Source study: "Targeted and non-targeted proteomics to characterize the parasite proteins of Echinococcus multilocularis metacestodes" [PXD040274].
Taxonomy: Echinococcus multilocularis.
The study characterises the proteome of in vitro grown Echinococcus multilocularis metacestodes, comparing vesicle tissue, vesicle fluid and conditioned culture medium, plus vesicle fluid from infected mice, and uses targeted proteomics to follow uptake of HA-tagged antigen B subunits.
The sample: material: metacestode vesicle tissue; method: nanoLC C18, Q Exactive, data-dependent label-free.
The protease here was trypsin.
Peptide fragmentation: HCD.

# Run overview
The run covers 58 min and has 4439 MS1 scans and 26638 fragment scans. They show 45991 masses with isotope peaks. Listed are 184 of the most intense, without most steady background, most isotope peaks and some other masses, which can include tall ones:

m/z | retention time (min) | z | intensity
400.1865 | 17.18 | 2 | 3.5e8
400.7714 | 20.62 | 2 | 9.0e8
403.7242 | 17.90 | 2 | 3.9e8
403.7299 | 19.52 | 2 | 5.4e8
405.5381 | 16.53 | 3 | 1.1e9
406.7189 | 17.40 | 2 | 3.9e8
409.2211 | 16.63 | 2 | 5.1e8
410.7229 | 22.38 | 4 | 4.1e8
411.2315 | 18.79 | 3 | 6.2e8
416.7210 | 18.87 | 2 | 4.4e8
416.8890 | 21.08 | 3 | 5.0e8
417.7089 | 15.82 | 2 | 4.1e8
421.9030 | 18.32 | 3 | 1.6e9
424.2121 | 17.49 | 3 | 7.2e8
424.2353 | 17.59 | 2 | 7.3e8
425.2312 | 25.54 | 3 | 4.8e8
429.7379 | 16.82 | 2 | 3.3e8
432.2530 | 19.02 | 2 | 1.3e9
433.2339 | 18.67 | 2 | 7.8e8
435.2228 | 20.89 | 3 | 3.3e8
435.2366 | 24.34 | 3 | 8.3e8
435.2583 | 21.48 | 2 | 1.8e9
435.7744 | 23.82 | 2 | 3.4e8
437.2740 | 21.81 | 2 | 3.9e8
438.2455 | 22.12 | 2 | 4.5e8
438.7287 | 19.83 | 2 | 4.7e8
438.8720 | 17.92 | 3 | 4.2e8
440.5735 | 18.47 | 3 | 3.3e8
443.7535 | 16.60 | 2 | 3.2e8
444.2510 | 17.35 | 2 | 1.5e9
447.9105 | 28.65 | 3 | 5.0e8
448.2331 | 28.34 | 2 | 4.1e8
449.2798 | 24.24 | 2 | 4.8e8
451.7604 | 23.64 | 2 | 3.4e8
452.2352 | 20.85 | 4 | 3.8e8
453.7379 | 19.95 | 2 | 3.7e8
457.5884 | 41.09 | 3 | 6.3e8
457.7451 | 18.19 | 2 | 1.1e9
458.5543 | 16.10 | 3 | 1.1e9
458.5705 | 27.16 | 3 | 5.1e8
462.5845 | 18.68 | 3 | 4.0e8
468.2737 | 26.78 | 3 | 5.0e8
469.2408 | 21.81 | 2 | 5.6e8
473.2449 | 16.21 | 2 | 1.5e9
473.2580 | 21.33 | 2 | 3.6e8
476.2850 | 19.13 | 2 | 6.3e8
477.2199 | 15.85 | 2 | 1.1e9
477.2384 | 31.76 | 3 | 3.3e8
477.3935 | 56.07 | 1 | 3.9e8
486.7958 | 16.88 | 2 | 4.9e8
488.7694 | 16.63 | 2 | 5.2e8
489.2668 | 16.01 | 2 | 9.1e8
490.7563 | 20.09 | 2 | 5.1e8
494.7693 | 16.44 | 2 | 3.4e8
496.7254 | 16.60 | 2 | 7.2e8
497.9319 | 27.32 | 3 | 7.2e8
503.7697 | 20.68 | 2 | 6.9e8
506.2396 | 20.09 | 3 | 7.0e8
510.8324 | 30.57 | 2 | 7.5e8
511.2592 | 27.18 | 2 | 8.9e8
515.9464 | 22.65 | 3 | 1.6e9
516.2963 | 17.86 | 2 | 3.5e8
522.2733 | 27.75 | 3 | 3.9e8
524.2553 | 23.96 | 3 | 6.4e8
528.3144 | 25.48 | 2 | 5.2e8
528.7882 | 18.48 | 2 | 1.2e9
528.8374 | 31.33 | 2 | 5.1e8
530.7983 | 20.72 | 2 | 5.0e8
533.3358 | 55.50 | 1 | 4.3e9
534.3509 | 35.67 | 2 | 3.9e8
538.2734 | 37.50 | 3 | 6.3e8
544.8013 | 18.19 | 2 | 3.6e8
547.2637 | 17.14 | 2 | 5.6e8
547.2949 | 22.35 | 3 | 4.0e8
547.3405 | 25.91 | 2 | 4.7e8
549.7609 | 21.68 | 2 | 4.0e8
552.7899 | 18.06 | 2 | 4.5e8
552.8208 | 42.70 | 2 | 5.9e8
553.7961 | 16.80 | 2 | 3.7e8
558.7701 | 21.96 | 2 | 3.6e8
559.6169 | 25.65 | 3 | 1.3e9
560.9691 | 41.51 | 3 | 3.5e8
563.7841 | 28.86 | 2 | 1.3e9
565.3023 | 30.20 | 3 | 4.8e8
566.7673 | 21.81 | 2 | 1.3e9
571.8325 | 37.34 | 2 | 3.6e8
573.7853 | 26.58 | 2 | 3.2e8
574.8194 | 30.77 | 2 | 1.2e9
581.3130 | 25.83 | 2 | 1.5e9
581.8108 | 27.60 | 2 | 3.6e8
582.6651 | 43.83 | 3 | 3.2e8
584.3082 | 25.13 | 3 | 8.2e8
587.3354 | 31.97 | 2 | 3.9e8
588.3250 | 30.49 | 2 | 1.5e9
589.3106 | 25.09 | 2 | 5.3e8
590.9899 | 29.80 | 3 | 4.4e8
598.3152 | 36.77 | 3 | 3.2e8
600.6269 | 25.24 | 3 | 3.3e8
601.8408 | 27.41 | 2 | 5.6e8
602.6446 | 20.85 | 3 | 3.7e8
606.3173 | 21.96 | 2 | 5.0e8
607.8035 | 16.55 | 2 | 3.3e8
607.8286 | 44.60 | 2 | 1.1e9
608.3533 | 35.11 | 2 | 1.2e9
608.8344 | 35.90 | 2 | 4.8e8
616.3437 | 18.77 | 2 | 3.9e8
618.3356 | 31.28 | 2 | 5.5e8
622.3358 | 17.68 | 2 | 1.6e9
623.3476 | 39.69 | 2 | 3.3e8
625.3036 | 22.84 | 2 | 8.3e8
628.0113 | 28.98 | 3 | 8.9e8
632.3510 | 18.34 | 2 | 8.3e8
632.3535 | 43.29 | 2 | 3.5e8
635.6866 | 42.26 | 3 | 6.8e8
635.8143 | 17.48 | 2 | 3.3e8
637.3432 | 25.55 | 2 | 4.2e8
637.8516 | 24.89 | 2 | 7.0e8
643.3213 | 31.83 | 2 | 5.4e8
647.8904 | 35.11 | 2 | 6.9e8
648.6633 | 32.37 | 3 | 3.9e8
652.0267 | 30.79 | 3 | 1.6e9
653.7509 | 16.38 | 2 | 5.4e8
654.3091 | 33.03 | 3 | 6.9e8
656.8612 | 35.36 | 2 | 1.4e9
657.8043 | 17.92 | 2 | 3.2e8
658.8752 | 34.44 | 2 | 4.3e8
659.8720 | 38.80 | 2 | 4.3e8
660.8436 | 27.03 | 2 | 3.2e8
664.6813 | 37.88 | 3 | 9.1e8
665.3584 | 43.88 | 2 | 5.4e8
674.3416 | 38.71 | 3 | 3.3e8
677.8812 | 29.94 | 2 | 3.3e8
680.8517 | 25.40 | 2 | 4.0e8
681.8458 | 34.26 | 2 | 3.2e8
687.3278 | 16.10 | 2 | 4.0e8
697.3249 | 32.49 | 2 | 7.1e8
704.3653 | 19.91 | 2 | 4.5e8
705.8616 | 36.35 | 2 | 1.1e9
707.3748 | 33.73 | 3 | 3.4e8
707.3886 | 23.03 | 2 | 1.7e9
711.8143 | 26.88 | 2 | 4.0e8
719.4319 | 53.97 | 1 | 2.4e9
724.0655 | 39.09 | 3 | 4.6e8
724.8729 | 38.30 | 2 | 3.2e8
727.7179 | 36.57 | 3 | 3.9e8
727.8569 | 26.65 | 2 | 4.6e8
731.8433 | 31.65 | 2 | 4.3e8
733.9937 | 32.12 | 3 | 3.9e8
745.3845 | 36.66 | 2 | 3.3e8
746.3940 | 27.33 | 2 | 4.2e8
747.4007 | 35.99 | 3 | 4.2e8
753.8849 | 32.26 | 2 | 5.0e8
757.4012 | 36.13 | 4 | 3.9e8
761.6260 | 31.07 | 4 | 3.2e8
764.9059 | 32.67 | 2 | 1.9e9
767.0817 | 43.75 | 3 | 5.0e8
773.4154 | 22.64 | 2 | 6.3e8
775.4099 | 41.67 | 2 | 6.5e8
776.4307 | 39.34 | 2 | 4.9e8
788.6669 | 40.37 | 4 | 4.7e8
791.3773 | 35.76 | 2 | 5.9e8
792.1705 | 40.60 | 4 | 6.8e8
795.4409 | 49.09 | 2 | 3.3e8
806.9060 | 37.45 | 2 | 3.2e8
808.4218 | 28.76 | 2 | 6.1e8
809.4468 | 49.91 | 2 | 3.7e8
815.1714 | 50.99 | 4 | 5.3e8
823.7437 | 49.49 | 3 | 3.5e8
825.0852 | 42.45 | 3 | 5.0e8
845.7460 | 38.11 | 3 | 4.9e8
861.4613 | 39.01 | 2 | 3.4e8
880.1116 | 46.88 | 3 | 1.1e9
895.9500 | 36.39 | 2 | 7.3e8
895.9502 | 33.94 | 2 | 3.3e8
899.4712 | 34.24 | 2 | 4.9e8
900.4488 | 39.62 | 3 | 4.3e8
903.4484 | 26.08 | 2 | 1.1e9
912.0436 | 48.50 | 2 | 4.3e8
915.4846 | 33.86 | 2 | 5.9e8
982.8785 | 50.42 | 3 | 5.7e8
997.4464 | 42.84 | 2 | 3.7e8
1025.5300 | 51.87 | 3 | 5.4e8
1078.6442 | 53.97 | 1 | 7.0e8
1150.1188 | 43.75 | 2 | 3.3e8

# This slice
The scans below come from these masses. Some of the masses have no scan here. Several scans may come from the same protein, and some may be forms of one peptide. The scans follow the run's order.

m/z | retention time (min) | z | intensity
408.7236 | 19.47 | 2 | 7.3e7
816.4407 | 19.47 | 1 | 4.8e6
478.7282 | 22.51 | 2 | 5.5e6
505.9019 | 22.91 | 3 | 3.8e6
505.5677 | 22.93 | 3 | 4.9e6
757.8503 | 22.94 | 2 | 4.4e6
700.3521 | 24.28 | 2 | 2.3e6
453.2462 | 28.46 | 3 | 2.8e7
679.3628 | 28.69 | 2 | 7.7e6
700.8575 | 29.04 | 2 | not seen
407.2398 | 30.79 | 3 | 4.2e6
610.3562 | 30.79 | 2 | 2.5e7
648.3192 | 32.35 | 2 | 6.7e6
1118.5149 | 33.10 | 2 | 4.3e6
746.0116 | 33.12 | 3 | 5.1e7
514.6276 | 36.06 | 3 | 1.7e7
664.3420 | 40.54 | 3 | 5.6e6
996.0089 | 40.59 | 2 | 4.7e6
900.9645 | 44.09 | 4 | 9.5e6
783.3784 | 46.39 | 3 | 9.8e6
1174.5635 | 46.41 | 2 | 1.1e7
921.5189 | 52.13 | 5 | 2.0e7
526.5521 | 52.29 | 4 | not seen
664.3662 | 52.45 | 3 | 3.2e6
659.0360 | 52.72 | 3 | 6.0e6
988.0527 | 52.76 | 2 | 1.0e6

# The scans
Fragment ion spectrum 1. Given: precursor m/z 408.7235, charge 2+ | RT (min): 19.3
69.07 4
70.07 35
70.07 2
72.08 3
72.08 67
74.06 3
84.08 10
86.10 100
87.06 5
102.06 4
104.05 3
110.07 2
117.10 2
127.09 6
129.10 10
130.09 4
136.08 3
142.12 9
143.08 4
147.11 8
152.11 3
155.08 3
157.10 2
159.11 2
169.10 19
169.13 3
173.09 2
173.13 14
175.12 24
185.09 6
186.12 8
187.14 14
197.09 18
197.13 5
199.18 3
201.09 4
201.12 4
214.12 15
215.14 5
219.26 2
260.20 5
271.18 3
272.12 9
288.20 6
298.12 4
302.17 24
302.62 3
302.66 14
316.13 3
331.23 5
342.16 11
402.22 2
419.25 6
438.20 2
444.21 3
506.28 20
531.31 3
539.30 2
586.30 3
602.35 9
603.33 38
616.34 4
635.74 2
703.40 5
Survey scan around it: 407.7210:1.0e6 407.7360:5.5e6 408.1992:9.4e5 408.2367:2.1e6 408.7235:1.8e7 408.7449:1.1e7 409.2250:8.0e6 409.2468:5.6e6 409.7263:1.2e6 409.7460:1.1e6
Peptide call: VNPSMLR (confident)
From: Uridine diphosphate glucose pyrophosphatase NUDT14 (EmuJ_000412700, A0A068Y1H8)
Annotation: {"175.12": "y1 +R", "288.20": "y2 +L", "419.25": "y3 +M", "506.28": "y4 +S", "603.33": "y5 +P", "302.17": "y5++", "214.12": "b2 +VN", "271.18": "y2-NH3", "402.22": "y3-NH3", "586.30": "y5-NH3", "197.09": "b2-NH3", "186.12": "a2", "157.10": "internal-PS-CO", "185.09": "internal-PS", "298.12": "internal-PSM-H2O", "316.13": "internal-PSM", "70.07": "immonium P", "72.08": "immonium V", "86.10": "immonium L/I", "87.06": "immonium N", "104.05": "immonium M"}

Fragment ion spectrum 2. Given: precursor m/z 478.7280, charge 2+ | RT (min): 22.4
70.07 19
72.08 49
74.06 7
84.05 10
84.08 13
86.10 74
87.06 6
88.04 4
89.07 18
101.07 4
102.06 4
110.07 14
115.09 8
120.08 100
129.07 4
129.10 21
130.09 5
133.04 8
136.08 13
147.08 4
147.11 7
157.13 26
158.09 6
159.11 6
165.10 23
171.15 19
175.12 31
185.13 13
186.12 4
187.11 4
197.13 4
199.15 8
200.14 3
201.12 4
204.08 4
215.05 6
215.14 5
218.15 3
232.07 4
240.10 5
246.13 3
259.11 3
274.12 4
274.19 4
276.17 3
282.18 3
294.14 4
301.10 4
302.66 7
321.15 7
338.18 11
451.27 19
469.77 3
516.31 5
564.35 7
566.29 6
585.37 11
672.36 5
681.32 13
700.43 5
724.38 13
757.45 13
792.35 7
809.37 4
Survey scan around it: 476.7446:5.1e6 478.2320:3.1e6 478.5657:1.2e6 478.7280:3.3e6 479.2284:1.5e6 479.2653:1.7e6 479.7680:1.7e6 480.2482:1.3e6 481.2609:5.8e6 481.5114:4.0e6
Peptide call: FQDDLYR (confident)
From: Ribosome-recycling factor, mitochondrial (EmuJ_000188700, A0A087W0J8)
Annotation: {"175.12": "y1 +R", "338.18": "y2 +Y", "451.27": "y3 +L", "566.29": "y4 +D", "681.32": "y5 +D", "809.37": "y6 +Q", "158.09": "y1-NH3", "321.15": "y2-NH3", "792.35": "y6-NH3", "259.11": "b2-NH3", "84.05": "immonium Q-NH3", "86.10": "immonium L/I", "88.04": "immonium D", "101.07": "immonium Q", "120.08": "immonium F", "136.08": "immonium Y"}

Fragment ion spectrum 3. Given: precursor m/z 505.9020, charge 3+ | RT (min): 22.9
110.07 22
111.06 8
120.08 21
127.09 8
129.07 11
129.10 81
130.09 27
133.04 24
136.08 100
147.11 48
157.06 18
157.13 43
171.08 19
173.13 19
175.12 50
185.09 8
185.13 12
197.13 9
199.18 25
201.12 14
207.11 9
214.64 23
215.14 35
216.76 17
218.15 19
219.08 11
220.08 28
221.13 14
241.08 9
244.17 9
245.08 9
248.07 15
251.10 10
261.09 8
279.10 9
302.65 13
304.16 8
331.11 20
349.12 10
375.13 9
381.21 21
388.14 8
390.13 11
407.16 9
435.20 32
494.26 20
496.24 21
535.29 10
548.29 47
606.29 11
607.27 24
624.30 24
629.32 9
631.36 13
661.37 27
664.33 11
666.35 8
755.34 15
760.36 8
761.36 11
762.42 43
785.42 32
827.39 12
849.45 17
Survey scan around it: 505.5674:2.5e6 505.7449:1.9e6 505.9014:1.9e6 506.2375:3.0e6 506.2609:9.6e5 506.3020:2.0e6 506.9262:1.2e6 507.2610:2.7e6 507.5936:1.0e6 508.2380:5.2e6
Peptide call: IKEEEMMQDYAK as its M+1 isotope (confident)
From: Ribosome-recycling factor, mitochondrial (EmuJ_000188700, A0A087W0J8)
Annotation: {"147.11": "y1 +K", "218.15": "y2 +A", "381.21": "y3 +Y", "496.24": "y4 +D", "624.30": "y5 +Q", "755.34": "y6 +M", "629.32": "b5", "760.36": "b6 +M", "129.10": "y1-H2O", "130.09": "y1-NH3", "201.12": "y2-NH3", "606.29": "y5-H2O", "607.27": "y5-NH3", "375.13": "internal-MQD", "388.14": "internal-EEE", "390.13": "internal-EEM", "407.16": "internal-QDY", "136.08": "immonium Y", "761.36": "b6 isotope"}

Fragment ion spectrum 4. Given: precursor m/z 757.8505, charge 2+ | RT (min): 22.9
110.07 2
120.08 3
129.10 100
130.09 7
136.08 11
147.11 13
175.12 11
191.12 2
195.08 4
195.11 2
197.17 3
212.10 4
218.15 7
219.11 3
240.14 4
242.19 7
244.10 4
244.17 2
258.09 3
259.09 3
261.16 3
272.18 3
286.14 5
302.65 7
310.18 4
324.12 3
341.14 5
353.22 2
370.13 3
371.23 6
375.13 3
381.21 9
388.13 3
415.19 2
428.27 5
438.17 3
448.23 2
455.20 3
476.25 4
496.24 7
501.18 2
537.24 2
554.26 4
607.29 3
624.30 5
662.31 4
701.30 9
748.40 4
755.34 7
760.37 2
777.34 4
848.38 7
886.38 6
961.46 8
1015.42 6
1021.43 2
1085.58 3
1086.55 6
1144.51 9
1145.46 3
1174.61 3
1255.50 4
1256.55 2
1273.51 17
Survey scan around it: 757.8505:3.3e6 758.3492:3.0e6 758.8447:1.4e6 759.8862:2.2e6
Peptide call: IKEEEMMQDYAK (confident)
From: Ribosome-recycling factor, mitochondrial (EmuJ_000188700, A0A087W0J8)
Annotation: {"147.11": "y1 +K", "218.15": "y2 +A", "381.21": "y3 +Y", "496.24": "y4 +D", "624.30": "y5 +Q", "755.34": "y6 +M", "886.38": "y7 +M", "1015.42": "y8 +E", "1273.51": "y10 +EE", "701.30": "y11++ +K", "242.19": "b2 +IK", "371.23": "b3 +E", "129.10": "y1-H2O", "130.09": "y1-NH3", "1255.50": "y10-H2O", "375.13": "internal-MQD", "388.13": "internal-EEE", "136.08": "immonium Y"}

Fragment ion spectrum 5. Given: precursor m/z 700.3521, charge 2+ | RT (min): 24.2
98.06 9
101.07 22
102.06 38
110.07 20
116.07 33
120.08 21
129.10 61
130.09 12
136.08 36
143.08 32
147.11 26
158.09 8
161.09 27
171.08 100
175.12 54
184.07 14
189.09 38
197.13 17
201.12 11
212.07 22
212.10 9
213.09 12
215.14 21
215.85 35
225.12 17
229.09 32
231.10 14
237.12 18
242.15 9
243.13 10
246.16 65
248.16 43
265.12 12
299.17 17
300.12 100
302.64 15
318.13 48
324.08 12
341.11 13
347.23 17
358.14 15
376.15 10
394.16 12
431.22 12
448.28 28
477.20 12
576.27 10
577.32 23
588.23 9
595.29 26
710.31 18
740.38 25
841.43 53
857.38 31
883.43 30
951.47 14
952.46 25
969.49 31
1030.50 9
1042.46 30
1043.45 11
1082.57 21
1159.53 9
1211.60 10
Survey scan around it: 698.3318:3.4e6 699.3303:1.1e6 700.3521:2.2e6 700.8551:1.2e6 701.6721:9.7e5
Peptide call: STELQTYETVTK (confident)
From: MAGUK p55 subfamily (EmuJ_000494200, A0A068XYY6)
Annotation: {"147.11": "y1 +K", "248.16": "y2 +T", "347.23": "y3 +V", "448.28": "y4 +T", "577.32": "y5 +E", "740.38": "y6 +Y", "841.43": "y7 +T", "969.49": "y8 +Q", "1082.57": "y9 +L", "1211.60": "y10 +E", "189.09": "b2 +ST", "318.13": "b3 +E", "431.22": "b4 +L", "129.10": "y1-H2O", "130.09": "y1-NH3", "951.47": "y8-H2O", "952.46": "y8-NH3", "171.08": "b2-H2O", "300.12": "b3-H2O", "161.09": "a2", "201.12": "internal-TV", "213.09": "internal-TE-H2O", "215.14": "internal-EL-CO", "225.12": "internal-EL-H2O", "231.10": "internal-TE", "237.12": "internal-TY-CO", "242.15": "internal-LQ", "243.13": "internal-EL", "265.12": "internal-TY", "376.15": "internal-TYE-H2O", "394.16": "internal-TYE", "101.07": "immonium Q", "102.06": "immonium E", "136.08": "immonium Y"}

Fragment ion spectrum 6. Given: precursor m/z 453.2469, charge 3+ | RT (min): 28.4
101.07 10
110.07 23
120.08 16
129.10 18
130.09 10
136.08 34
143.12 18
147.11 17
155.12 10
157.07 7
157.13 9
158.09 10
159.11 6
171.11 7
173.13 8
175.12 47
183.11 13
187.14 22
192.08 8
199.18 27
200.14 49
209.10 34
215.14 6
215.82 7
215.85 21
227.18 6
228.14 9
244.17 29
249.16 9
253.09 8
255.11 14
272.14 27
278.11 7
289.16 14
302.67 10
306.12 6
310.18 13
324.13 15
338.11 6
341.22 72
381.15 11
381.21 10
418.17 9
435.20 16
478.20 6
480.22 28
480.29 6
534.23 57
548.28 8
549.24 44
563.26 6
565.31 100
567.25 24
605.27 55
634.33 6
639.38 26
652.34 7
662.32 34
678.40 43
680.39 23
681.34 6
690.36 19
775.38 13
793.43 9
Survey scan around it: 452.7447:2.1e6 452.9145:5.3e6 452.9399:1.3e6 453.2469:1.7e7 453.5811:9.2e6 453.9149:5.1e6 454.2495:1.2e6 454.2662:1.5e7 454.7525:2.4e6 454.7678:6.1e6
Peptide call: AHDGVSILIYNR (confident)
From: Uridine diphosphate glucose pyrophosphatase NUDT14 (EmuJ_000412700, A0A068Y1H8)
Annotation: {"175.12": "y1 +R", "289.16": "y2 +N", "565.31": "y4 +IY", "678.40": "y5 +L", "209.10": "b2 +AH", "324.13": "b3 +D", "381.15": "b4 +G", "480.22": "b5 +V", "567.25": "b6 +S", "158.09": "y1-NH3", "272.14": "y2-NH3", "435.20": "y3-NH3", "548.28": "y4-NH3", "480.29": "y8-H2O++", "306.12": "b3-H2O", "549.24": "b6-H2O", "662.32": "b7-H2O", "199.18": "internal-IL-CO", "227.18": "internal-IL", "253.09": "internal-HD", "278.11": "internal-YN", "110.07": "immonium H", "136.08": "immonium Y"}

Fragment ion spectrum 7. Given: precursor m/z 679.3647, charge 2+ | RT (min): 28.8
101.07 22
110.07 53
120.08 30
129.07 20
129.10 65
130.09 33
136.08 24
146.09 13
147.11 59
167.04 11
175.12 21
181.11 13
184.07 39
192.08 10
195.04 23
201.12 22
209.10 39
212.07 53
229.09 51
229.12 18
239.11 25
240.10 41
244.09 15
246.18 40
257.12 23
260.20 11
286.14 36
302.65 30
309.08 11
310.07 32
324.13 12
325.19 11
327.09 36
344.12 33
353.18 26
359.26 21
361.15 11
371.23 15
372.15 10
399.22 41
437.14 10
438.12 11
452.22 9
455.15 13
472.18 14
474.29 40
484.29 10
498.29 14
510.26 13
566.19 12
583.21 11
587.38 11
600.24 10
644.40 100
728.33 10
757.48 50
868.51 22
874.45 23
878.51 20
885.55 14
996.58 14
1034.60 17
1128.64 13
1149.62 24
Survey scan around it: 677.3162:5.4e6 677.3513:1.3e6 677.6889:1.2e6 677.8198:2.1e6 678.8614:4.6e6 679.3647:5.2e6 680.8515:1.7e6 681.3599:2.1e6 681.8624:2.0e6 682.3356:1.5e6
Peptide call: NNDQQIGIDIVK as its M+1 isotope (fairly confident)
From: Heat shock protein 60 (EmuJ_001190900, A0A068XUP7)
Annotation: {"147.11": "y1 +K", "246.18": "y2 +V", "359.26": "y3 +I", "474.29": "y4 +D", "587.38": "y5 +I", "644.40": "y6 +G", "757.48": "y7 +I", "229.09": "b2 +NN", "344.12": "b3 +D", "472.18": "b4 +Q", "600.24": "b5 +Q", "129.10": "y1-H2O", "130.09": "y1-NH3", "868.51": "y8-NH3", "996.58": "y9-NH3", "498.29": "y9-H2O++", "212.07": "b2-NH3", "327.09": "b3-NH3", "455.15": "b4-NH3", "583.21": "b5-NH3", "201.12": "internal-ID-CO", "229.12": "internal-ID", "244.09": "internal-DQ", "257.12": "internal-QQ", "286.14": "internal-GID", "399.22": "internal-IGID", "101.07": "immonium Q"}

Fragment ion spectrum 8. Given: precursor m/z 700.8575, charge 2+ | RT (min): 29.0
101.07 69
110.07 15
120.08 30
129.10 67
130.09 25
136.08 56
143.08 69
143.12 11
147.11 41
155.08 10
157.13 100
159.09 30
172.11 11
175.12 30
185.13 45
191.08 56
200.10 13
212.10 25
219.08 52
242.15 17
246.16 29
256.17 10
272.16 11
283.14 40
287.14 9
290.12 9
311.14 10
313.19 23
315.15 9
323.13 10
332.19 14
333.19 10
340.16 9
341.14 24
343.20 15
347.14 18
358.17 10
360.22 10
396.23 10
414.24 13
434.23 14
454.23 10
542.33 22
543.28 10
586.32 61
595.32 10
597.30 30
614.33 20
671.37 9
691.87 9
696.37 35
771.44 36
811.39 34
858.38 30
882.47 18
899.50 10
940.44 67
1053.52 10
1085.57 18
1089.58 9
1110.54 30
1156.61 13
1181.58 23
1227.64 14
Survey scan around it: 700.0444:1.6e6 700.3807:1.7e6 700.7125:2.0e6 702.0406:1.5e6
Peptide call: YFFERDPLGQK as its M+1 isotope (tentative)
From: Antigen B (EmAgB8/1, Q867W3), if the peptide is right
Annotation: {"147.11": "y1 +K", "332.19": "y3 +GQ", "542.33": "y5 +PL", "1089.58": "y9", "311.14": "b2 +YF", "858.38": "b6", "129.10": "y1-H2O", "130.09": "y1-NH3", "283.14": "a2", "101.07": "immonium Q", "120.08": "immonium F", "136.08": "immonium Y"}

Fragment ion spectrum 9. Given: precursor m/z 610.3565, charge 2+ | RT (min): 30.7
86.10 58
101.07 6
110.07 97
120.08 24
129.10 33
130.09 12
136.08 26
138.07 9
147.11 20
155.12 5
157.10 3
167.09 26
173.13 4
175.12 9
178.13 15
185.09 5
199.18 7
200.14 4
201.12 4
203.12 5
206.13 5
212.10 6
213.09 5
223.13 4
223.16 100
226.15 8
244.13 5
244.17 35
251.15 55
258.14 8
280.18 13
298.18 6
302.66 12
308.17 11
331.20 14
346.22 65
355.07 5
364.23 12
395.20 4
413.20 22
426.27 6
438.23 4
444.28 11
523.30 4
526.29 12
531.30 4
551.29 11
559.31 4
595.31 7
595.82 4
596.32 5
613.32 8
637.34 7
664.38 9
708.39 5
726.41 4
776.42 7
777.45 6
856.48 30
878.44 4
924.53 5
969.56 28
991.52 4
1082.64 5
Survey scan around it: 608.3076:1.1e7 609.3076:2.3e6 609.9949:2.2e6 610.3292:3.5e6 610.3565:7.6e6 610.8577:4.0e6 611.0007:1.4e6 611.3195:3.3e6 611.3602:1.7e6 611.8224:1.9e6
Peptide call: HILPSLDLSPK (confident)
From: Uridine diphosphate glucose pyrophosphatase NUDT14 (EmuJ_000412700, A0A068Y1H8)
Annotation: {"147.11": "y1 +K", "244.17": "y2 +P", "331.20": "y3 +S", "444.28": "y4 +L", "559.31": "y5 +D", "856.48": "y8 +PSL", "969.56": "y9 +L", "1082.64": "y10 +I", "251.15": "b2 +HI", "364.23": "b3 +L", "776.42": "b7", "129.10": "y1-H2O", "130.09": "y1-NH3", "226.15": "y2-H2O", "426.27": "y4-H2O", "346.22": "b3-H2O", "223.16": "a2", "157.10": "internal-PS-CO", "173.13": "internal-SL-CO", "185.09": "internal-PS", "201.12": "internal-SL", "298.18": "internal-LPS", "413.20": "internal-PSLD", "526.29": "internal-PSLDL", "613.32": "internal-PSLDLS", "86.10": "immonium L/I", "110.07": "immonium H"}

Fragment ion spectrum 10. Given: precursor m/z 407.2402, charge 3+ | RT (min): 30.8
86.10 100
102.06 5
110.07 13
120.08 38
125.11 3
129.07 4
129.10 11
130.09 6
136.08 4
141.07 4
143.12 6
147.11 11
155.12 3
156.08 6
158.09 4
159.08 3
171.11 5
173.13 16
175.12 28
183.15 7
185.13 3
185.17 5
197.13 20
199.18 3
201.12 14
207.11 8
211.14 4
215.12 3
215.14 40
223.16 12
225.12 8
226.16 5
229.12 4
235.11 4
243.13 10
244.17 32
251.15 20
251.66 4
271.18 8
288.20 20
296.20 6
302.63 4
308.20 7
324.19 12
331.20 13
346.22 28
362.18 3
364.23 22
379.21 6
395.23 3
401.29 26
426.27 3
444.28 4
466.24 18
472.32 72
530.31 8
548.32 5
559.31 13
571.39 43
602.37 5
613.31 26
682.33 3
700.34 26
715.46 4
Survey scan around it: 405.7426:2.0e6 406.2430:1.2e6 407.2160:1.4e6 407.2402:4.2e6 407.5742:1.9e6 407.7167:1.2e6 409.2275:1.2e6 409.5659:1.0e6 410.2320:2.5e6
The same neutral mass as scan 9, in a different charge state and at about the same time. Shared peaks include that scan's b2, b3, y1, y2, y3, y4 and y5.
Peptide call: HILPSLDLSPK (confident)
From: Uridine diphosphate glucose pyrophosphatase NUDT14 (EmuJ_000412700, A0A068Y1H8)
Annotation: {"147.11": "y1 +K", "244.17": "y2 +P", "331.20": "y3 +S", "444.28": "y4 +L", "559.31": "y5 +D", "251.15": "b2 +HI", "364.23": "b3 +L", "548.32": "b5 +PS", "129.10": "y1-H2O", "130.09": "y1-NH3", "226.16": "y2-H2O", "426.27": "y4-H2O", "346.22": "b3-H2O", "530.31": "b5-H2O", "223.16": "a2", "86.10": "immonium L/I", "110.07": "immonium H"}

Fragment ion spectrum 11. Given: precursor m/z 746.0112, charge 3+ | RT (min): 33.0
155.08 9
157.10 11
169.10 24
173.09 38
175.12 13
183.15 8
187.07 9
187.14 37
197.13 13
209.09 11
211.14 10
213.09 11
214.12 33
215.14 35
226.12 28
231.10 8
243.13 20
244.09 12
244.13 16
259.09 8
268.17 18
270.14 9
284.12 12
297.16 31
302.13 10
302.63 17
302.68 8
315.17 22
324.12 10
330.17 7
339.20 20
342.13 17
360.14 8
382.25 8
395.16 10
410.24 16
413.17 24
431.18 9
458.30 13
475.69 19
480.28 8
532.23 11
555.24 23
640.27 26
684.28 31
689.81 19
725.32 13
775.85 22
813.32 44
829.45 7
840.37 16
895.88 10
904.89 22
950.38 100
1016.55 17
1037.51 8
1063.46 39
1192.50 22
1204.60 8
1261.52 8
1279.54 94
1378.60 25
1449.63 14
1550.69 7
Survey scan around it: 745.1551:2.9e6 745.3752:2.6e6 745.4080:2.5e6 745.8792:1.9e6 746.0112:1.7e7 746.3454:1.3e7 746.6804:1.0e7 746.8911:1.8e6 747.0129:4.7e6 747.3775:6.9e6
Peptide call: AAATLEETAVSEIHEEC[+57.0215]GYR (confident)
From: Uridine diphosphate glucose pyrophosphatase NUDT14 (EmuJ_000412700, A0A068Y1H8)
Annotation: {"175.12": "y1 +R", "555.24": "y4 +C[+57.0215]GY", "684.28": "y5 +E", "813.32": "y6 +E", "950.38": "y7 +H", "475.69": "y7++", "1063.46": "y8 +I", "532.23": "y8++", "1192.50": "y9 +E", "1279.54": "y10 +S", "640.27": "y10++", "1378.60": "y11 +V", "689.81": "y11++", "1449.63": "y12 +A", "725.32": "y12++", "1550.69": "y13 +T", "775.85": "y13++", "840.37": "y14++ +E", "904.89": "y15++ +E", "214.12": "b3 +AAA", "315.17": "b4 +T", "1261.52": "y10-H2O", "895.88": "y15-H2O++", "297.16": "b4-H2O", "410.24": "b5-H2O", "155.08": "internal-AT-H2O", "173.09": "internal-AT", "187.14": "internal-TL-CO", "197.13": "internal-TL-H2O", "213.09": "internal-ET-H2O", "215.14": "internal-TL", "226.12": "internal-AAT-H2O", "231.10": "internal-ET", "243.13": "internal-LE", "244.13": "internal-AAT", "259.09": "internal-EE", "284.12": "internal-ETA-H2O", "302.13": "internal-ETA", "330.17": "internal-SEI", "342.13": "internal-EET-H2O", "360.14": "internal-EET", "431.18": "internal-EETA"}

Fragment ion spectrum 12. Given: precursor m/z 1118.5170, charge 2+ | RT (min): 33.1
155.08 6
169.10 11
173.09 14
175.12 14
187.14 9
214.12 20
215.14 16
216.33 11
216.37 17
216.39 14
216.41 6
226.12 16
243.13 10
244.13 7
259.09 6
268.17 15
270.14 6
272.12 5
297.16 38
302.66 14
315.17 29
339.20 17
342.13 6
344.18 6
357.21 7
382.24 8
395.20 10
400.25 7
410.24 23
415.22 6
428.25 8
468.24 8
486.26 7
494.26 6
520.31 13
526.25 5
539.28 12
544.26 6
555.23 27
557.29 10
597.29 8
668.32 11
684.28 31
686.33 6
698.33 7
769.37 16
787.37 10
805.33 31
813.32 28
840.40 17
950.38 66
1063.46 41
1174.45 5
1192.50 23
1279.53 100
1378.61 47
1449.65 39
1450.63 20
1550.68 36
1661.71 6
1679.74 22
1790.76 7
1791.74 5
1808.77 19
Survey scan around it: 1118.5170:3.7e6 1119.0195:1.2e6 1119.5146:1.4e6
Same neutral mass as scan 11, in a different charge state and at about the same time. Recurring here: scan 11's y6, y7, y8, y9, y10, y11, y12 and y13.
Peptide call: AAATLEETAVSEIHEEC[+57.0215]GYR (confident)
From: Uridine diphosphate glucose pyrophosphatase NUDT14 (EmuJ_000412700, A0A068Y1H8)
Annotation: {"175.12": "y1 +R", "395.20": "y3 +GY", "555.23": "y4 +C[+57.0215]", "684.28": "y5 +E", "813.32": "y6 +E", "950.38": "y7 +H", "1063.46": "y8 +I", "1192.50": "y9 +E", "1279.53": "y10 +S", "1378.61": "y11 +V", "1449.65": "y12 +A", "1550.68": "y13 +T", "1679.74": "y14 +E", "1808.77": "y15 +E", "214.12": "b3 +AAA", "315.17": "b4 +T", "428.25": "b5 +L", "557.29": "b6 +E", "686.33": "b7 +E", "787.37": "b8 +T", "1661.71": "y14-H2O", "1790.76": "y15-H2O", "1791.74": "y15-NH3", "297.16": "b4-H2O", "410.24": "b5-H2O", "539.28": "b6-H2O", "668.32": "b7-H2O", "769.37": "b8-H2O", "840.40": "b9-H2O", "400.25": "a5", "155.08": "internal-AT-H2O", "173.09": "internal-AT", "187.14": "internal-TL-CO", "215.14": "internal-TL", "226.12": "internal-AAT-H2O", "243.13": "internal-LE", "244.13": "internal-AAT", "259.09": "internal-EE", "344.18": "internal-TLE", "357.21": "internal-AATL", "415.22": "internal-ATLE"}

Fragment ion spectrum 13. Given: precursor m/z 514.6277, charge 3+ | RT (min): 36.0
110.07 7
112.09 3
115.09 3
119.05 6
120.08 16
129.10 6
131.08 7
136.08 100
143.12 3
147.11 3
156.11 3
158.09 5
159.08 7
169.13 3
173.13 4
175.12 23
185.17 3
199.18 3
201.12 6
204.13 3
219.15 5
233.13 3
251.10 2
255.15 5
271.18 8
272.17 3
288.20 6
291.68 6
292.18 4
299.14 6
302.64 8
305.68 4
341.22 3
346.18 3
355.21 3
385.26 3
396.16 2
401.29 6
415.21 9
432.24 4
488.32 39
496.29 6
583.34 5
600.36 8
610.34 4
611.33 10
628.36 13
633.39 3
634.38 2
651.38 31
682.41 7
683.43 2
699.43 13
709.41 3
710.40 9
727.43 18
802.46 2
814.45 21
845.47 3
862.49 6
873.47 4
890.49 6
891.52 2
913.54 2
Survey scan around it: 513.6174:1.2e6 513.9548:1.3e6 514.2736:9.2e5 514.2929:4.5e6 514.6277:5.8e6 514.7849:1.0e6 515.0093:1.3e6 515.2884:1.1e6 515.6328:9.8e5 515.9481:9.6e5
Peptide call: QFRPVVYYSLLR as its M+1 isotope (confident)
From: Uridine diphosphate glucose pyrophosphatase NUDT14 (EmuJ_000412700, A0A068Y1H8)
Annotation: {"175.12": "y1 +R", "288.20": "y2 +L", "401.29": "y3 +L", "488.32": "y4 +S", "651.38": "y5 +Y", "814.45": "y6 +Y", "432.24": "b3 +QFR", "628.36": "b5 +PV", "727.43": "b6 +V", "890.49": "b7 +Y", "158.09": "y1-NH3", "271.18": "y2-NH3", "415.21": "b3-NH3", "610.34": "b5-H2O", "611.33": "b5-NH3", "305.68": "b5-H2O++", "709.41": "b6-H2O", "710.40": "b6-NH3", "355.21": "b6-H2O++", "873.47": "b7-NH3", "600.36": "a5", "699.43": "a6", "862.49": "a7", "173.13": "internal-SL-CO", "201.12": "internal-SL", "251.10": "internal-YS", "112.09": "immonium R-NH3", "120.08": "immonium F", "136.08": "immonium Y"}

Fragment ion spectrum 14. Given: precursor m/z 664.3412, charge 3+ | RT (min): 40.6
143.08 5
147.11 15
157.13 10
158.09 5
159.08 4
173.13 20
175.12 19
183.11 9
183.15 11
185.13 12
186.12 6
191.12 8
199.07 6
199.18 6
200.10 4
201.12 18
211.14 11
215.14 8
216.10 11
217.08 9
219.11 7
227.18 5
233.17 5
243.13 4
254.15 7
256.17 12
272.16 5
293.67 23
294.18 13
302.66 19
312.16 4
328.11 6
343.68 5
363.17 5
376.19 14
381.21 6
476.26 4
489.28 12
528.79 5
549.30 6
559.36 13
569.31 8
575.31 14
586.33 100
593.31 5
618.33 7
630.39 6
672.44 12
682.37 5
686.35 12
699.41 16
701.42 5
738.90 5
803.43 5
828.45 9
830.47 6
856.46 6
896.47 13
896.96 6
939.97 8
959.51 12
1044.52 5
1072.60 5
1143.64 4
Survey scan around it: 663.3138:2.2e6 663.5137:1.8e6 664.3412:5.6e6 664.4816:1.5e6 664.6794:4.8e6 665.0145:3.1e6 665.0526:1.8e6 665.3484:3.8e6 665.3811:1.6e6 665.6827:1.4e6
Peptide call: AAISQFLSEDTELPLSNR (confident)
From: Ribosome-recycling factor, mitochondrial (EmuJ_000188700, A0A087W0J8)
Annotation: {"175.12": "y1 +R", "376.19": "y3 +SN", "489.28": "y4 +L", "586.33": "y5 +P", "293.67": "y5++", "699.41": "y6 +L", "828.45": "y7 +E", "1044.52": "y9 +DT", "143.08": "b2 +AA", "256.17": "b3 +I", "618.33": "b6 +SQF", "158.09": "y1-NH3", "569.31": "y5-NH3", "254.15": "internal-AIS-H2O", "272.16": "internal-AIS", "363.17": "internal-SQF"}

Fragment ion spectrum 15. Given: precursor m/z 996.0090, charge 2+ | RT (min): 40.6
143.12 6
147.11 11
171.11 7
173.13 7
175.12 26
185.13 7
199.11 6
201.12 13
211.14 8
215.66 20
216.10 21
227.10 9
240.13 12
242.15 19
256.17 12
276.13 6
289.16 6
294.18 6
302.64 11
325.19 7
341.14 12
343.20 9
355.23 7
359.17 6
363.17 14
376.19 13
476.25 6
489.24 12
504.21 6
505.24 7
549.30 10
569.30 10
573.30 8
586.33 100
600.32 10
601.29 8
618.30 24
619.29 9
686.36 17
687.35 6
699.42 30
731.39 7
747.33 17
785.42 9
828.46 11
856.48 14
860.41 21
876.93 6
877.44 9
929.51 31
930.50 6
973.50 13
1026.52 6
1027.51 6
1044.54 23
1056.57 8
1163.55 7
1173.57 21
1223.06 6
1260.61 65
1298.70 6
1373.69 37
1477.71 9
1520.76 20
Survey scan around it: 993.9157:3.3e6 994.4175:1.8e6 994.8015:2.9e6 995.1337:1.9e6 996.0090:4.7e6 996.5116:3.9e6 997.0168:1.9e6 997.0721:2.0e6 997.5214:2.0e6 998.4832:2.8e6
The same neutral mass as scan 14, at another charge and at about the same time. Recurring here: scan 14's b3, y1, y3, y5, y6, y7 and y9.
Peptide call: AAISQFLSEDTELPLSNR (confident)
From: Ribosome-recycling factor, mitochondrial (EmuJ_000188700, A0A087W0J8)
Annotation: {"175.12": "y1 +R", "289.16": "y2 +N", "376.19": "y3 +S", "586.33": "y5 +PL", "699.42": "y6 +L", "828.46": "y7 +E", "929.51": "y8 +T", "1044.54": "y9 +D", "1173.57": "y10 +E", "1260.61": "y11 +S", "1373.69": "y12 +L", "687.35": "y12++", "1520.76": "y13 +F", "256.17": "b3 +AAI", "343.20": "b4 +S", "1163.55": "b11", "359.17": "y3-NH3", "569.30": "y5-NH3", "1026.52": "y9-H2O", "1027.51": "y9-NH3", "325.19": "b4-H2O", "600.32": "b6-H2O", "601.29": "b6-NH3", "173.13": "internal-IS-CO", "185.13": "internal-AI", "201.12": "internal-IS", "211.14": "internal-LP", "216.10": "internal-SQ", "276.13": "internal-QF", "363.17": "internal-SQF", "476.25": "internal-ISQF"}

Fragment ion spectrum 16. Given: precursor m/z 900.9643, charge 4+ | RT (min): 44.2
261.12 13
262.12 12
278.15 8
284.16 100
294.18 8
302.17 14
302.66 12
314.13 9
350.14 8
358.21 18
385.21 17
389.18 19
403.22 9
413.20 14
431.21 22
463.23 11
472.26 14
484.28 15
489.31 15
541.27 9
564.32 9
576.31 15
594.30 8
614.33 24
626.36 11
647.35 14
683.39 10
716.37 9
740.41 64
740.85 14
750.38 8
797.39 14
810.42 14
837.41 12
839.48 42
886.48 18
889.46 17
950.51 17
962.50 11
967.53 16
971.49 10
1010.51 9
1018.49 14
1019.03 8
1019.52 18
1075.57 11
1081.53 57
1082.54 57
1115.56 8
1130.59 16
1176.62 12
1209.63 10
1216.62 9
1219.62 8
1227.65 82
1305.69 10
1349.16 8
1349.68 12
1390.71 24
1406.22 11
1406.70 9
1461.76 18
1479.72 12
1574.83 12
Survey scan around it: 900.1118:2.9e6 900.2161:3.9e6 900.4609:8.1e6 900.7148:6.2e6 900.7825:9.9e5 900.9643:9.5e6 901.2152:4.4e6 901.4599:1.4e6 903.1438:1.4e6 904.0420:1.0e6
Peptide call: no confident match

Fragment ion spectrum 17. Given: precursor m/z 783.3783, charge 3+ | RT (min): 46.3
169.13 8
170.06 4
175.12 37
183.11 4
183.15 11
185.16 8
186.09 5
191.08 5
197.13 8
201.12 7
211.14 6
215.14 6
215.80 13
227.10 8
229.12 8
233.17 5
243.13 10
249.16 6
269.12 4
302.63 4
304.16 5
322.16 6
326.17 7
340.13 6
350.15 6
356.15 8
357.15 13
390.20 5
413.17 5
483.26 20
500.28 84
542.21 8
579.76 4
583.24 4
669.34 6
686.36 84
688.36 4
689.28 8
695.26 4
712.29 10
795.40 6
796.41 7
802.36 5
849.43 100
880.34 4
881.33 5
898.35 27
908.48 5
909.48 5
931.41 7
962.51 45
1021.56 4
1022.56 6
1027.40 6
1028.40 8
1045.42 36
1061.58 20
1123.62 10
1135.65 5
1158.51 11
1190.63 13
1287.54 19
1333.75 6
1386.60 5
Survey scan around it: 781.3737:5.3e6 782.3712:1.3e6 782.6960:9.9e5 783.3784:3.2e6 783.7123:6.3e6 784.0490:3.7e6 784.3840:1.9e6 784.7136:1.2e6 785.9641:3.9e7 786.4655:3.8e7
Peptide call: AGGGNPEEGEFIEVIYWPVER (confident)
From: Uridine diphosphate glucose pyrophosphatase NUDT14 (EmuJ_000412700, A0A068Y1H8)
Annotation: {"175.12": "y1 +R", "304.16": "y2 +E", "500.28": "y4 +PV", "686.36": "y5 +W", "849.43": "y6 +Y", "962.51": "y7 +I", "1061.58": "y8 +V", "1190.63": "y9 +E", "186.09": "b3 +AGG", "357.15": "b5 +GN", "583.24": "b7 +PE", "712.29": "b8 +E", "898.35": "b10 +GE", "1045.42": "b11 +F", "1158.51": "b12 +I", "1287.54": "b13 +E", "483.26": "y4-NH3", "669.34": "y5-NH3", "340.13": "b5-NH3", "695.26": "b8-NH3", "880.34": "b10-H2O", "881.33": "b10-NH3", "1027.40": "b11-H2O", "1028.40": "b11-NH3", "169.13": "internal-PV-CO", "197.13": "internal-PV", "201.12": "internal-EV-CO", "215.14": "internal-IE-CO", "227.10": "internal-PE", "229.12": "internal-EV", "243.13": "internal-IE", "269.12": "internal-GNP", "322.16": "internal-YW-CO", "326.17": "internal-PVE", "350.15": "internal-YW", "356.15": "internal-PEE", "390.20": "internal-EFI", "413.17": "internal-PEEG", "542.21": "internal-PEEGE", "689.28": "internal-PEEGEF"}

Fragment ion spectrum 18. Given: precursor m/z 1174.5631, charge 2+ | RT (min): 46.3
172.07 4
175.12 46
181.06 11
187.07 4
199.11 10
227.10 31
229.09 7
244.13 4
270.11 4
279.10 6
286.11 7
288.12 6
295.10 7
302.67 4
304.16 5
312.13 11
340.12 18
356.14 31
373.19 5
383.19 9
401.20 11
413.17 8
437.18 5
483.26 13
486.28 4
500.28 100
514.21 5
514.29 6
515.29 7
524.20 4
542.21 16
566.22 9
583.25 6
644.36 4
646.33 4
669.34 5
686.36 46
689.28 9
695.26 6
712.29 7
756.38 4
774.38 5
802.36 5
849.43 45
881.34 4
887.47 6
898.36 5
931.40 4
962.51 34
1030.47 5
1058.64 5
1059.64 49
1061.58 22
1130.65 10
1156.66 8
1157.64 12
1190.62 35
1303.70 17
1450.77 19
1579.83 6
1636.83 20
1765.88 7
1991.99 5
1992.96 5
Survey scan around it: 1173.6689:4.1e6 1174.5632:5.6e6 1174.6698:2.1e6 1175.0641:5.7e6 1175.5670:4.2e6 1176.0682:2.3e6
The same neutral mass as scan 17, in a different charge state and at about the same time. Recurring here: scan 17's y1, y2, y4, y5, y6, y7, y8 and y9.
Peptide call: AGGGNPEEGEFIEVIYWPVER (confident)
From: Uridine diphosphate glucose pyrophosphatase NUDT14 (EmuJ_000412700, A0A068Y1H8)
Annotation: {"175.12": "y1 +R", "304.16": "y2 +E", "500.28": "y4 +PV", "686.36": "y5 +W", "849.43": "y6 +Y", "962.51": "y7 +I", "1061.58": "y8 +V", "1190.62": "y9 +E", "1303.70": "y10 +I", "1450.77": "y11 +F", "1636.83": "y13 +GE", "1765.88": "y14 +E", "1991.99": "y16 +PE", "583.25": "b7", "712.29": "b8 +E", "898.36": "b10 +GE", "483.26": "y4-NH3", "669.34": "y5-NH3", "340.12": "b5-NH3", "437.18": "b6-NH3", "566.22": "b7-NH3", "695.26": "b8-NH3", "172.07": "internal-GN", "187.07": "internal-EG", "199.11": "internal-PE-CO", "227.10": "internal-PE", "229.09": "internal-GGN", "286.11": "internal-GGGN", "356.14": "internal-PEE", "413.17": "internal-PEEG", "542.21": "internal-PEEGE", "689.28": "internal-PEEGEF"}

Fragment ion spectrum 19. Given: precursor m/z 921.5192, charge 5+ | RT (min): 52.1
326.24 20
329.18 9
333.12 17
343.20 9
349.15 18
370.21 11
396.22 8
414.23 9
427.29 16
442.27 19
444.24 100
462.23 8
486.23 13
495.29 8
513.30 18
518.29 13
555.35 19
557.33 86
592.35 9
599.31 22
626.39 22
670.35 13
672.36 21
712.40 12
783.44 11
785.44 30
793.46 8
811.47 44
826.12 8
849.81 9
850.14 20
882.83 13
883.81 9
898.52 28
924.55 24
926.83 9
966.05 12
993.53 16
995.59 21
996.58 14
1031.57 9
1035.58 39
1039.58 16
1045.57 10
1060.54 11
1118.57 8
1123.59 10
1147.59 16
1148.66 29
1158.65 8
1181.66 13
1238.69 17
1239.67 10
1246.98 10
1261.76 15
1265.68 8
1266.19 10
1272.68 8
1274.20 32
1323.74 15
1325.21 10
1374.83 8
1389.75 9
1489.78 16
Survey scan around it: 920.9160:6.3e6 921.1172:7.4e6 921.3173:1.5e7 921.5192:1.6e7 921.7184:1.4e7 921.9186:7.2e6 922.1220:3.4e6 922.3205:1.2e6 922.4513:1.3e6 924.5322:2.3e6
Peptide call: no confident match

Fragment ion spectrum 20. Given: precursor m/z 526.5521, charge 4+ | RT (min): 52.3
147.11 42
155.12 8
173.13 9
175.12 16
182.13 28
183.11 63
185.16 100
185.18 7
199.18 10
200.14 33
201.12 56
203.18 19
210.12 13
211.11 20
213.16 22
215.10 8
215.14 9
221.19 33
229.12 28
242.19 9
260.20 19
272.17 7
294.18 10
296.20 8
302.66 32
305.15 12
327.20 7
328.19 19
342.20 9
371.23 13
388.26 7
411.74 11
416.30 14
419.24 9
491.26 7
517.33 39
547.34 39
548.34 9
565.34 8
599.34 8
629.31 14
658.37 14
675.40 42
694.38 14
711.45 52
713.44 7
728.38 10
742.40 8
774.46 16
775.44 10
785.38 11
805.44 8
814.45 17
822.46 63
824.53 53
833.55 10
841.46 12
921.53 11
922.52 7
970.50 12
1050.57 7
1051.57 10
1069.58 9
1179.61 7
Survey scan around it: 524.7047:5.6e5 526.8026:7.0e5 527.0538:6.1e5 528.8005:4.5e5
Peptide call: LVDLLKELEEVFQMLRK (confident)
From: Antigen B (EmAgB8/1, Q867W3)
Annotation: {"147.11": "y1 +K", "416.30": "y3 +LR", "547.34": "y4 +M", "675.40": "y5 +Q", "822.46": "y6 +F", "411.74": "y6++", "921.53": "y7 +V", "1050.57": "y8 +E", "213.16": "b2 +LV", "328.19": "b3 +D", "200.14": "y3-NH3++", "658.37": "y5-NH3", "805.44": "y6-NH3", "185.16": "a2", "342.20": "internal-DLL", "371.23": "internal-LKE"}

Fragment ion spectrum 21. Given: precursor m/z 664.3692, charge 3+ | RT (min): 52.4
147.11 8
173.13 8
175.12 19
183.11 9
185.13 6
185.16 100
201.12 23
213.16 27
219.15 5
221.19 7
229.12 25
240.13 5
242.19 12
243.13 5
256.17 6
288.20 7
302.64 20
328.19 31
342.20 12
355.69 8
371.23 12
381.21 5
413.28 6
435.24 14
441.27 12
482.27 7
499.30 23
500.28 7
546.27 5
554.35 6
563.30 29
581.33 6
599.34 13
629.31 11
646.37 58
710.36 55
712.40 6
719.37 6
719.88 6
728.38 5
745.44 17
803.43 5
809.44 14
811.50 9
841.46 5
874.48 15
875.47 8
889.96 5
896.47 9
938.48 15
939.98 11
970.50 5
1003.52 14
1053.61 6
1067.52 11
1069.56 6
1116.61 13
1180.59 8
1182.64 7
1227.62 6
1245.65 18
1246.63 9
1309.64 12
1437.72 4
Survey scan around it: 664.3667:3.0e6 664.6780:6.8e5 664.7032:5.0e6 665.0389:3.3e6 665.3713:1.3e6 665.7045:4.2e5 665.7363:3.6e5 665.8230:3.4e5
Against scan 20, this peptide measures about 112.09 Da lighter. Recurring here: that scan's b2 and b3. Shifted by that mass, divided by the ion's charge: scan 20's y4 to 435.24 (y3 here), y5 to 563.30 (y4 here), y6 to 710.36 (y5 here), y6++ to 355.69 (y5++ here), y7 to 809.44 (y6 here).
Peptide call: LVDLLKELEEVFQM[+15.9949]LR (confident)
From: Antigen B (EmAgB8/1, Q867W3)
Annotation: {"175.12": "y1 +R", "288.20": "y2 +L", "435.24": "y3 +M[+15.9949]", "563.30": "y4 +Q", "710.36": "y5 +F", "355.69": "y5++", "809.44": "y6 +V", "938.48": "y7 +E", "1067.52": "y8 +E", "1180.59": "y9 +L", "1309.64": "y10 +E", "1437.72": "y11 +K", "719.37": "y11++", "889.96": "y14++ +DLL", "213.16": "b2 +LV", "328.19": "b3 +D", "441.27": "b4 +L", "554.35": "b5 +L", "811.50": "b7 +KE", "1053.61": "b9 +LE", "499.30": "y4-CH4SO", "546.27": "y4-NH3", "646.37": "y5-CH4SO", "745.44": "y6-CH4SO", "874.48": "y7-CH4SO", "1003.52": "y8-CH4SO", "1116.61": "y9-CH4SO", "1245.65": "y10-CH4SO", "185.16": "a2", "413.28": "a4", "201.12": "internal-DL-CO", "229.12": "internal-DL", "242.19": "internal-LK", "243.13": "internal-EL", "342.20": "internal-DLL", "719.88": "y11++ isotope"}

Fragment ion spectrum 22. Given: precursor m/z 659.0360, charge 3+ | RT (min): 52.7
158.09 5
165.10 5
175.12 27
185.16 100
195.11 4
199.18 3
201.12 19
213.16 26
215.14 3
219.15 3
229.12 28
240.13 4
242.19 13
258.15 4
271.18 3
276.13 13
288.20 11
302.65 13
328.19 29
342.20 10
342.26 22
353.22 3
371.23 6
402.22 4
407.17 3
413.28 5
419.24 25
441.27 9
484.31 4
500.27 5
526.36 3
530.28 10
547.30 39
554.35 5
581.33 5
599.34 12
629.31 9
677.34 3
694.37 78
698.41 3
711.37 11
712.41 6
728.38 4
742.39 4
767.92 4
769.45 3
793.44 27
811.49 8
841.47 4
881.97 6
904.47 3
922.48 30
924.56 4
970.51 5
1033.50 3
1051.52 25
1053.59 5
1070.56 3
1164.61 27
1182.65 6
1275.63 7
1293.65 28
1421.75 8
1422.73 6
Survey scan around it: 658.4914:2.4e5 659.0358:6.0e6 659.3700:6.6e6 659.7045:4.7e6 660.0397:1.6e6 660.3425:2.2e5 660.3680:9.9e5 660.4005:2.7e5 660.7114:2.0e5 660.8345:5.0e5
Against scan 21, this peptide measures about 16.00 Da lighter. Recurring here: that scan's b2, b3, b4, b5, b7, y1 and y2. Moved by the same mass: scan 21's y3 to 419.24, y4 to 547.30, y5 to 694.37, y6 to 793.44, y7 to 922.48.
Peptide call: LVDLLKELEEVFQMLR (confident)
From: Antigen B (EmAgB8/1, Q867W3)
Annotation: {"175.12": "y1 +R", "288.20": "y2 +L", "419.24": "y3 +M", "547.30": "y4 +Q", "694.37": "y5 +F", "793.44": "y6 +V", "922.48": "y7 +E", "1051.52": "y8 +E", "1164.61": "y9 +L", "1293.65": "y10 +E", "1421.75": "y11 +K", "711.37": "y11++", "767.92": "y12++ +L", "881.97": "y14++ +DL", "213.16": "b2 +LV", "328.19": "b3 +D", "441.27": "b4 +L", "554.35": "b5 +L", "811.49": "b7 +KE", "1182.65": "b10 +LEE", "158.09": "y1-NH3", "271.18": "y2-NH3", "402.22": "y3-NH3", "530.28": "y4-NH3", "677.34": "y5-NH3", "904.47": "y7-H2O", "1275.63": "y10-H2O", "185.16": "a2", "413.28": "a4", "526.36": "a5", "201.12": "internal-DL-CO", "229.12": "internal-DL", "240.13": "internal-KE-H2O", "242.19": "internal-LK", "258.15": "internal-KE", "276.13": "internal-FQ", "342.20": "internal-DLL", "353.22": "internal-LKE-H2O", "371.23": "internal-LKE", "407.17": "internal-FQM", "484.31": "internal-LLKE", "500.27": "internal-KELE"}

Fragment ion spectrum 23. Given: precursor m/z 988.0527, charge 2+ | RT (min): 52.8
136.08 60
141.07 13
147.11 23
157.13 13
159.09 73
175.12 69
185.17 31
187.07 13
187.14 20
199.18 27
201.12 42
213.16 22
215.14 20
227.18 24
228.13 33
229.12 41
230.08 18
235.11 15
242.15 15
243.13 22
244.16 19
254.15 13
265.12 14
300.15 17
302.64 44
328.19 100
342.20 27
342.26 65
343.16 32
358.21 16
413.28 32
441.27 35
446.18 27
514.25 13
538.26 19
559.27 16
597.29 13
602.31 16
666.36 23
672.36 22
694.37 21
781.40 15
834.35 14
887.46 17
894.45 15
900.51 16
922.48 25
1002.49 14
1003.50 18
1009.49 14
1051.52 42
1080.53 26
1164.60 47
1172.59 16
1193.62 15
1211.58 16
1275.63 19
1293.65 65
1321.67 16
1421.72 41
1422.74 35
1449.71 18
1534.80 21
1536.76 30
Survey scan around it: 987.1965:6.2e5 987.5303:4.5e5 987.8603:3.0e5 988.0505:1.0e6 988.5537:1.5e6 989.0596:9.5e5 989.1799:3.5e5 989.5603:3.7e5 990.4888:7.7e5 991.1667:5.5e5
The same neutral mass as scan 22, in a different charge state and at about the same time. The peaks in common include that scan's b3, b4, y1, y5, y7, y8, y9 and y10.
Peptide call: LVDLLKELEEVFQMLR (confident)
From: Antigen B (EmAgB8/1, Q867W3)
Annotation: {"175.12": "y1 +R", "694.37": "y5", "922.48": "y7 +EV", "1051.52": "y8 +E", "1164.60": "y9 +L", "1293.65": "y10 +E", "213.16": "b2 +LV", "328.19": "b3 +D", "441.27": "b4 +L", "1275.63": "y10-H2O", "185.17": "a2", "413.28": "a4", "342.20": "internal-DLL"}

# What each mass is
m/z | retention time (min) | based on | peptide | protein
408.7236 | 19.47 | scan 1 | VNPSMLR | Uridine diphosphate glucose pyrophosphatase NUDT14 (A0A068Y1H8)
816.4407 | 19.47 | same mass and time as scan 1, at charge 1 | VNPSMLR | Uridine diphosphate glucose pyrophosphatase NUDT14 (A0A068Y1H8)
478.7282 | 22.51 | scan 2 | FQDDLYR | Ribosome-recycling factor, mitochondrial (A0A087W0J8)
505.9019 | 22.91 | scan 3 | IKEEEMMQDYAK as its M+1 isotope | Ribosome-recycling factor, mitochondrial (A0A087W0J8)
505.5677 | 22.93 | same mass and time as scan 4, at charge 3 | IKEEEMMQDYAK | Ribosome-recycling factor, mitochondrial (A0A087W0J8)
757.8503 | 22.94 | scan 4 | IKEEEMMQDYAK | Ribosome-recycling factor, mitochondrial (A0A087W0J8)
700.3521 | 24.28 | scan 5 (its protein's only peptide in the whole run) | STELQTYETVTK | MAGUK p55 subfamily (A0A068XYY6) (rests on one peptide)
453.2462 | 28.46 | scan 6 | AHDGVSILIYNR | Uridine diphosphate glucose pyrophosphatase NUDT14 (A0A068Y1H8)
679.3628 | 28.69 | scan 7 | NNDQQIGIDIVK as its M+1 isotope | Heat shock protein 60 (A0A068XUP7)
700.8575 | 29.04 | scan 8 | YFFERDPLGQK as its M+1 isotope (only a guess) | EmAgB8/1, if the peptide is right
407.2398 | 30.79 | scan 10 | HILPSLDLSPK | Uridine diphosphate glucose pyrophosphatase NUDT14 (A0A068Y1H8)
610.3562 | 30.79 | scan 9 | HILPSLDLSPK | Uridine diphosphate glucose pyrophosphatase NUDT14 (A0A068Y1H8)
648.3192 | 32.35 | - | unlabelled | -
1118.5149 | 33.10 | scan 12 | AAATLEETAVSEIHEEC[+57.0215]GYR | Uridine diphosphate glucose pyrophosphatase NUDT14 (A0A068Y1H8)
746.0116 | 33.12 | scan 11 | AAATLEETAVSEIHEEC[+57.0215]GYR | Uridine diphosphate glucose pyrophosphatase NUDT14 (A0A068Y1H8)
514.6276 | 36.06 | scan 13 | QFRPVVYYSLLR as its M+1 isotope | Uridine diphosphate glucose pyrophosphatase NUDT14 (A0A068Y1H8)
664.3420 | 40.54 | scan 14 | AAISQFLSEDTELPLSNR | Ribosome-recycling factor, mitochondrial (A0A087W0J8)
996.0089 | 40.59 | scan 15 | AAISQFLSEDTELPLSNR | Ribosome-recycling factor, mitochondrial (A0A087W0J8)
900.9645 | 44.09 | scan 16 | unlabelled | -
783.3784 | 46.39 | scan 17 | AGGGNPEEGEFIEVIYWPVER | Uridine diphosphate glucose pyrophosphatase NUDT14 (A0A068Y1H8)
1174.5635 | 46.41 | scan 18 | AGGGNPEEGEFIEVIYWPVER | Uridine diphosphate glucose pyrophosphatase NUDT14 (A0A068Y1H8)
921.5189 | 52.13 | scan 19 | unlabelled | -
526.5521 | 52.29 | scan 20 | LVDLLKELEEVFQMLRK | EmAgB8/1
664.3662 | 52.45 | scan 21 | LVDLLKELEEVFQM[+15.9949]LR | EmAgB8/1
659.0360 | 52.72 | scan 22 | LVDLLKELEEVFQMLR | EmAgB8/1
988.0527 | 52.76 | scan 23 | LVDLLKELEEVFQMLR | EmAgB8/1

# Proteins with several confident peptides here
- Scans 1, 6, 9, 10, 11, 12, 13, 17 and 18: 6 peptides of Uridine diphosphate glucose pyrophosphatase NUDT14 (EmuJ_000412700, A0A068Y1H8). These scans cover residues 221-232, 242-253, 298-324, 356-376 and 404-414 of its 415 residues.
- Scans 2, 3, 4, 14 and 15: 3 peptides of Ribosome-recycling factor, mitochondrial (EmuJ_000188700, A0A087W0J8). These scans cover residues 80-91, 96-102 and 164-181 of its 283 residues.
- Scans 20, 21, 22 and 23: 2 peptides of Antigen B (EmAgB8/1, Q867W3). These scans cover residues 51-67 of its 85 residues. Scan 8 may belong here too.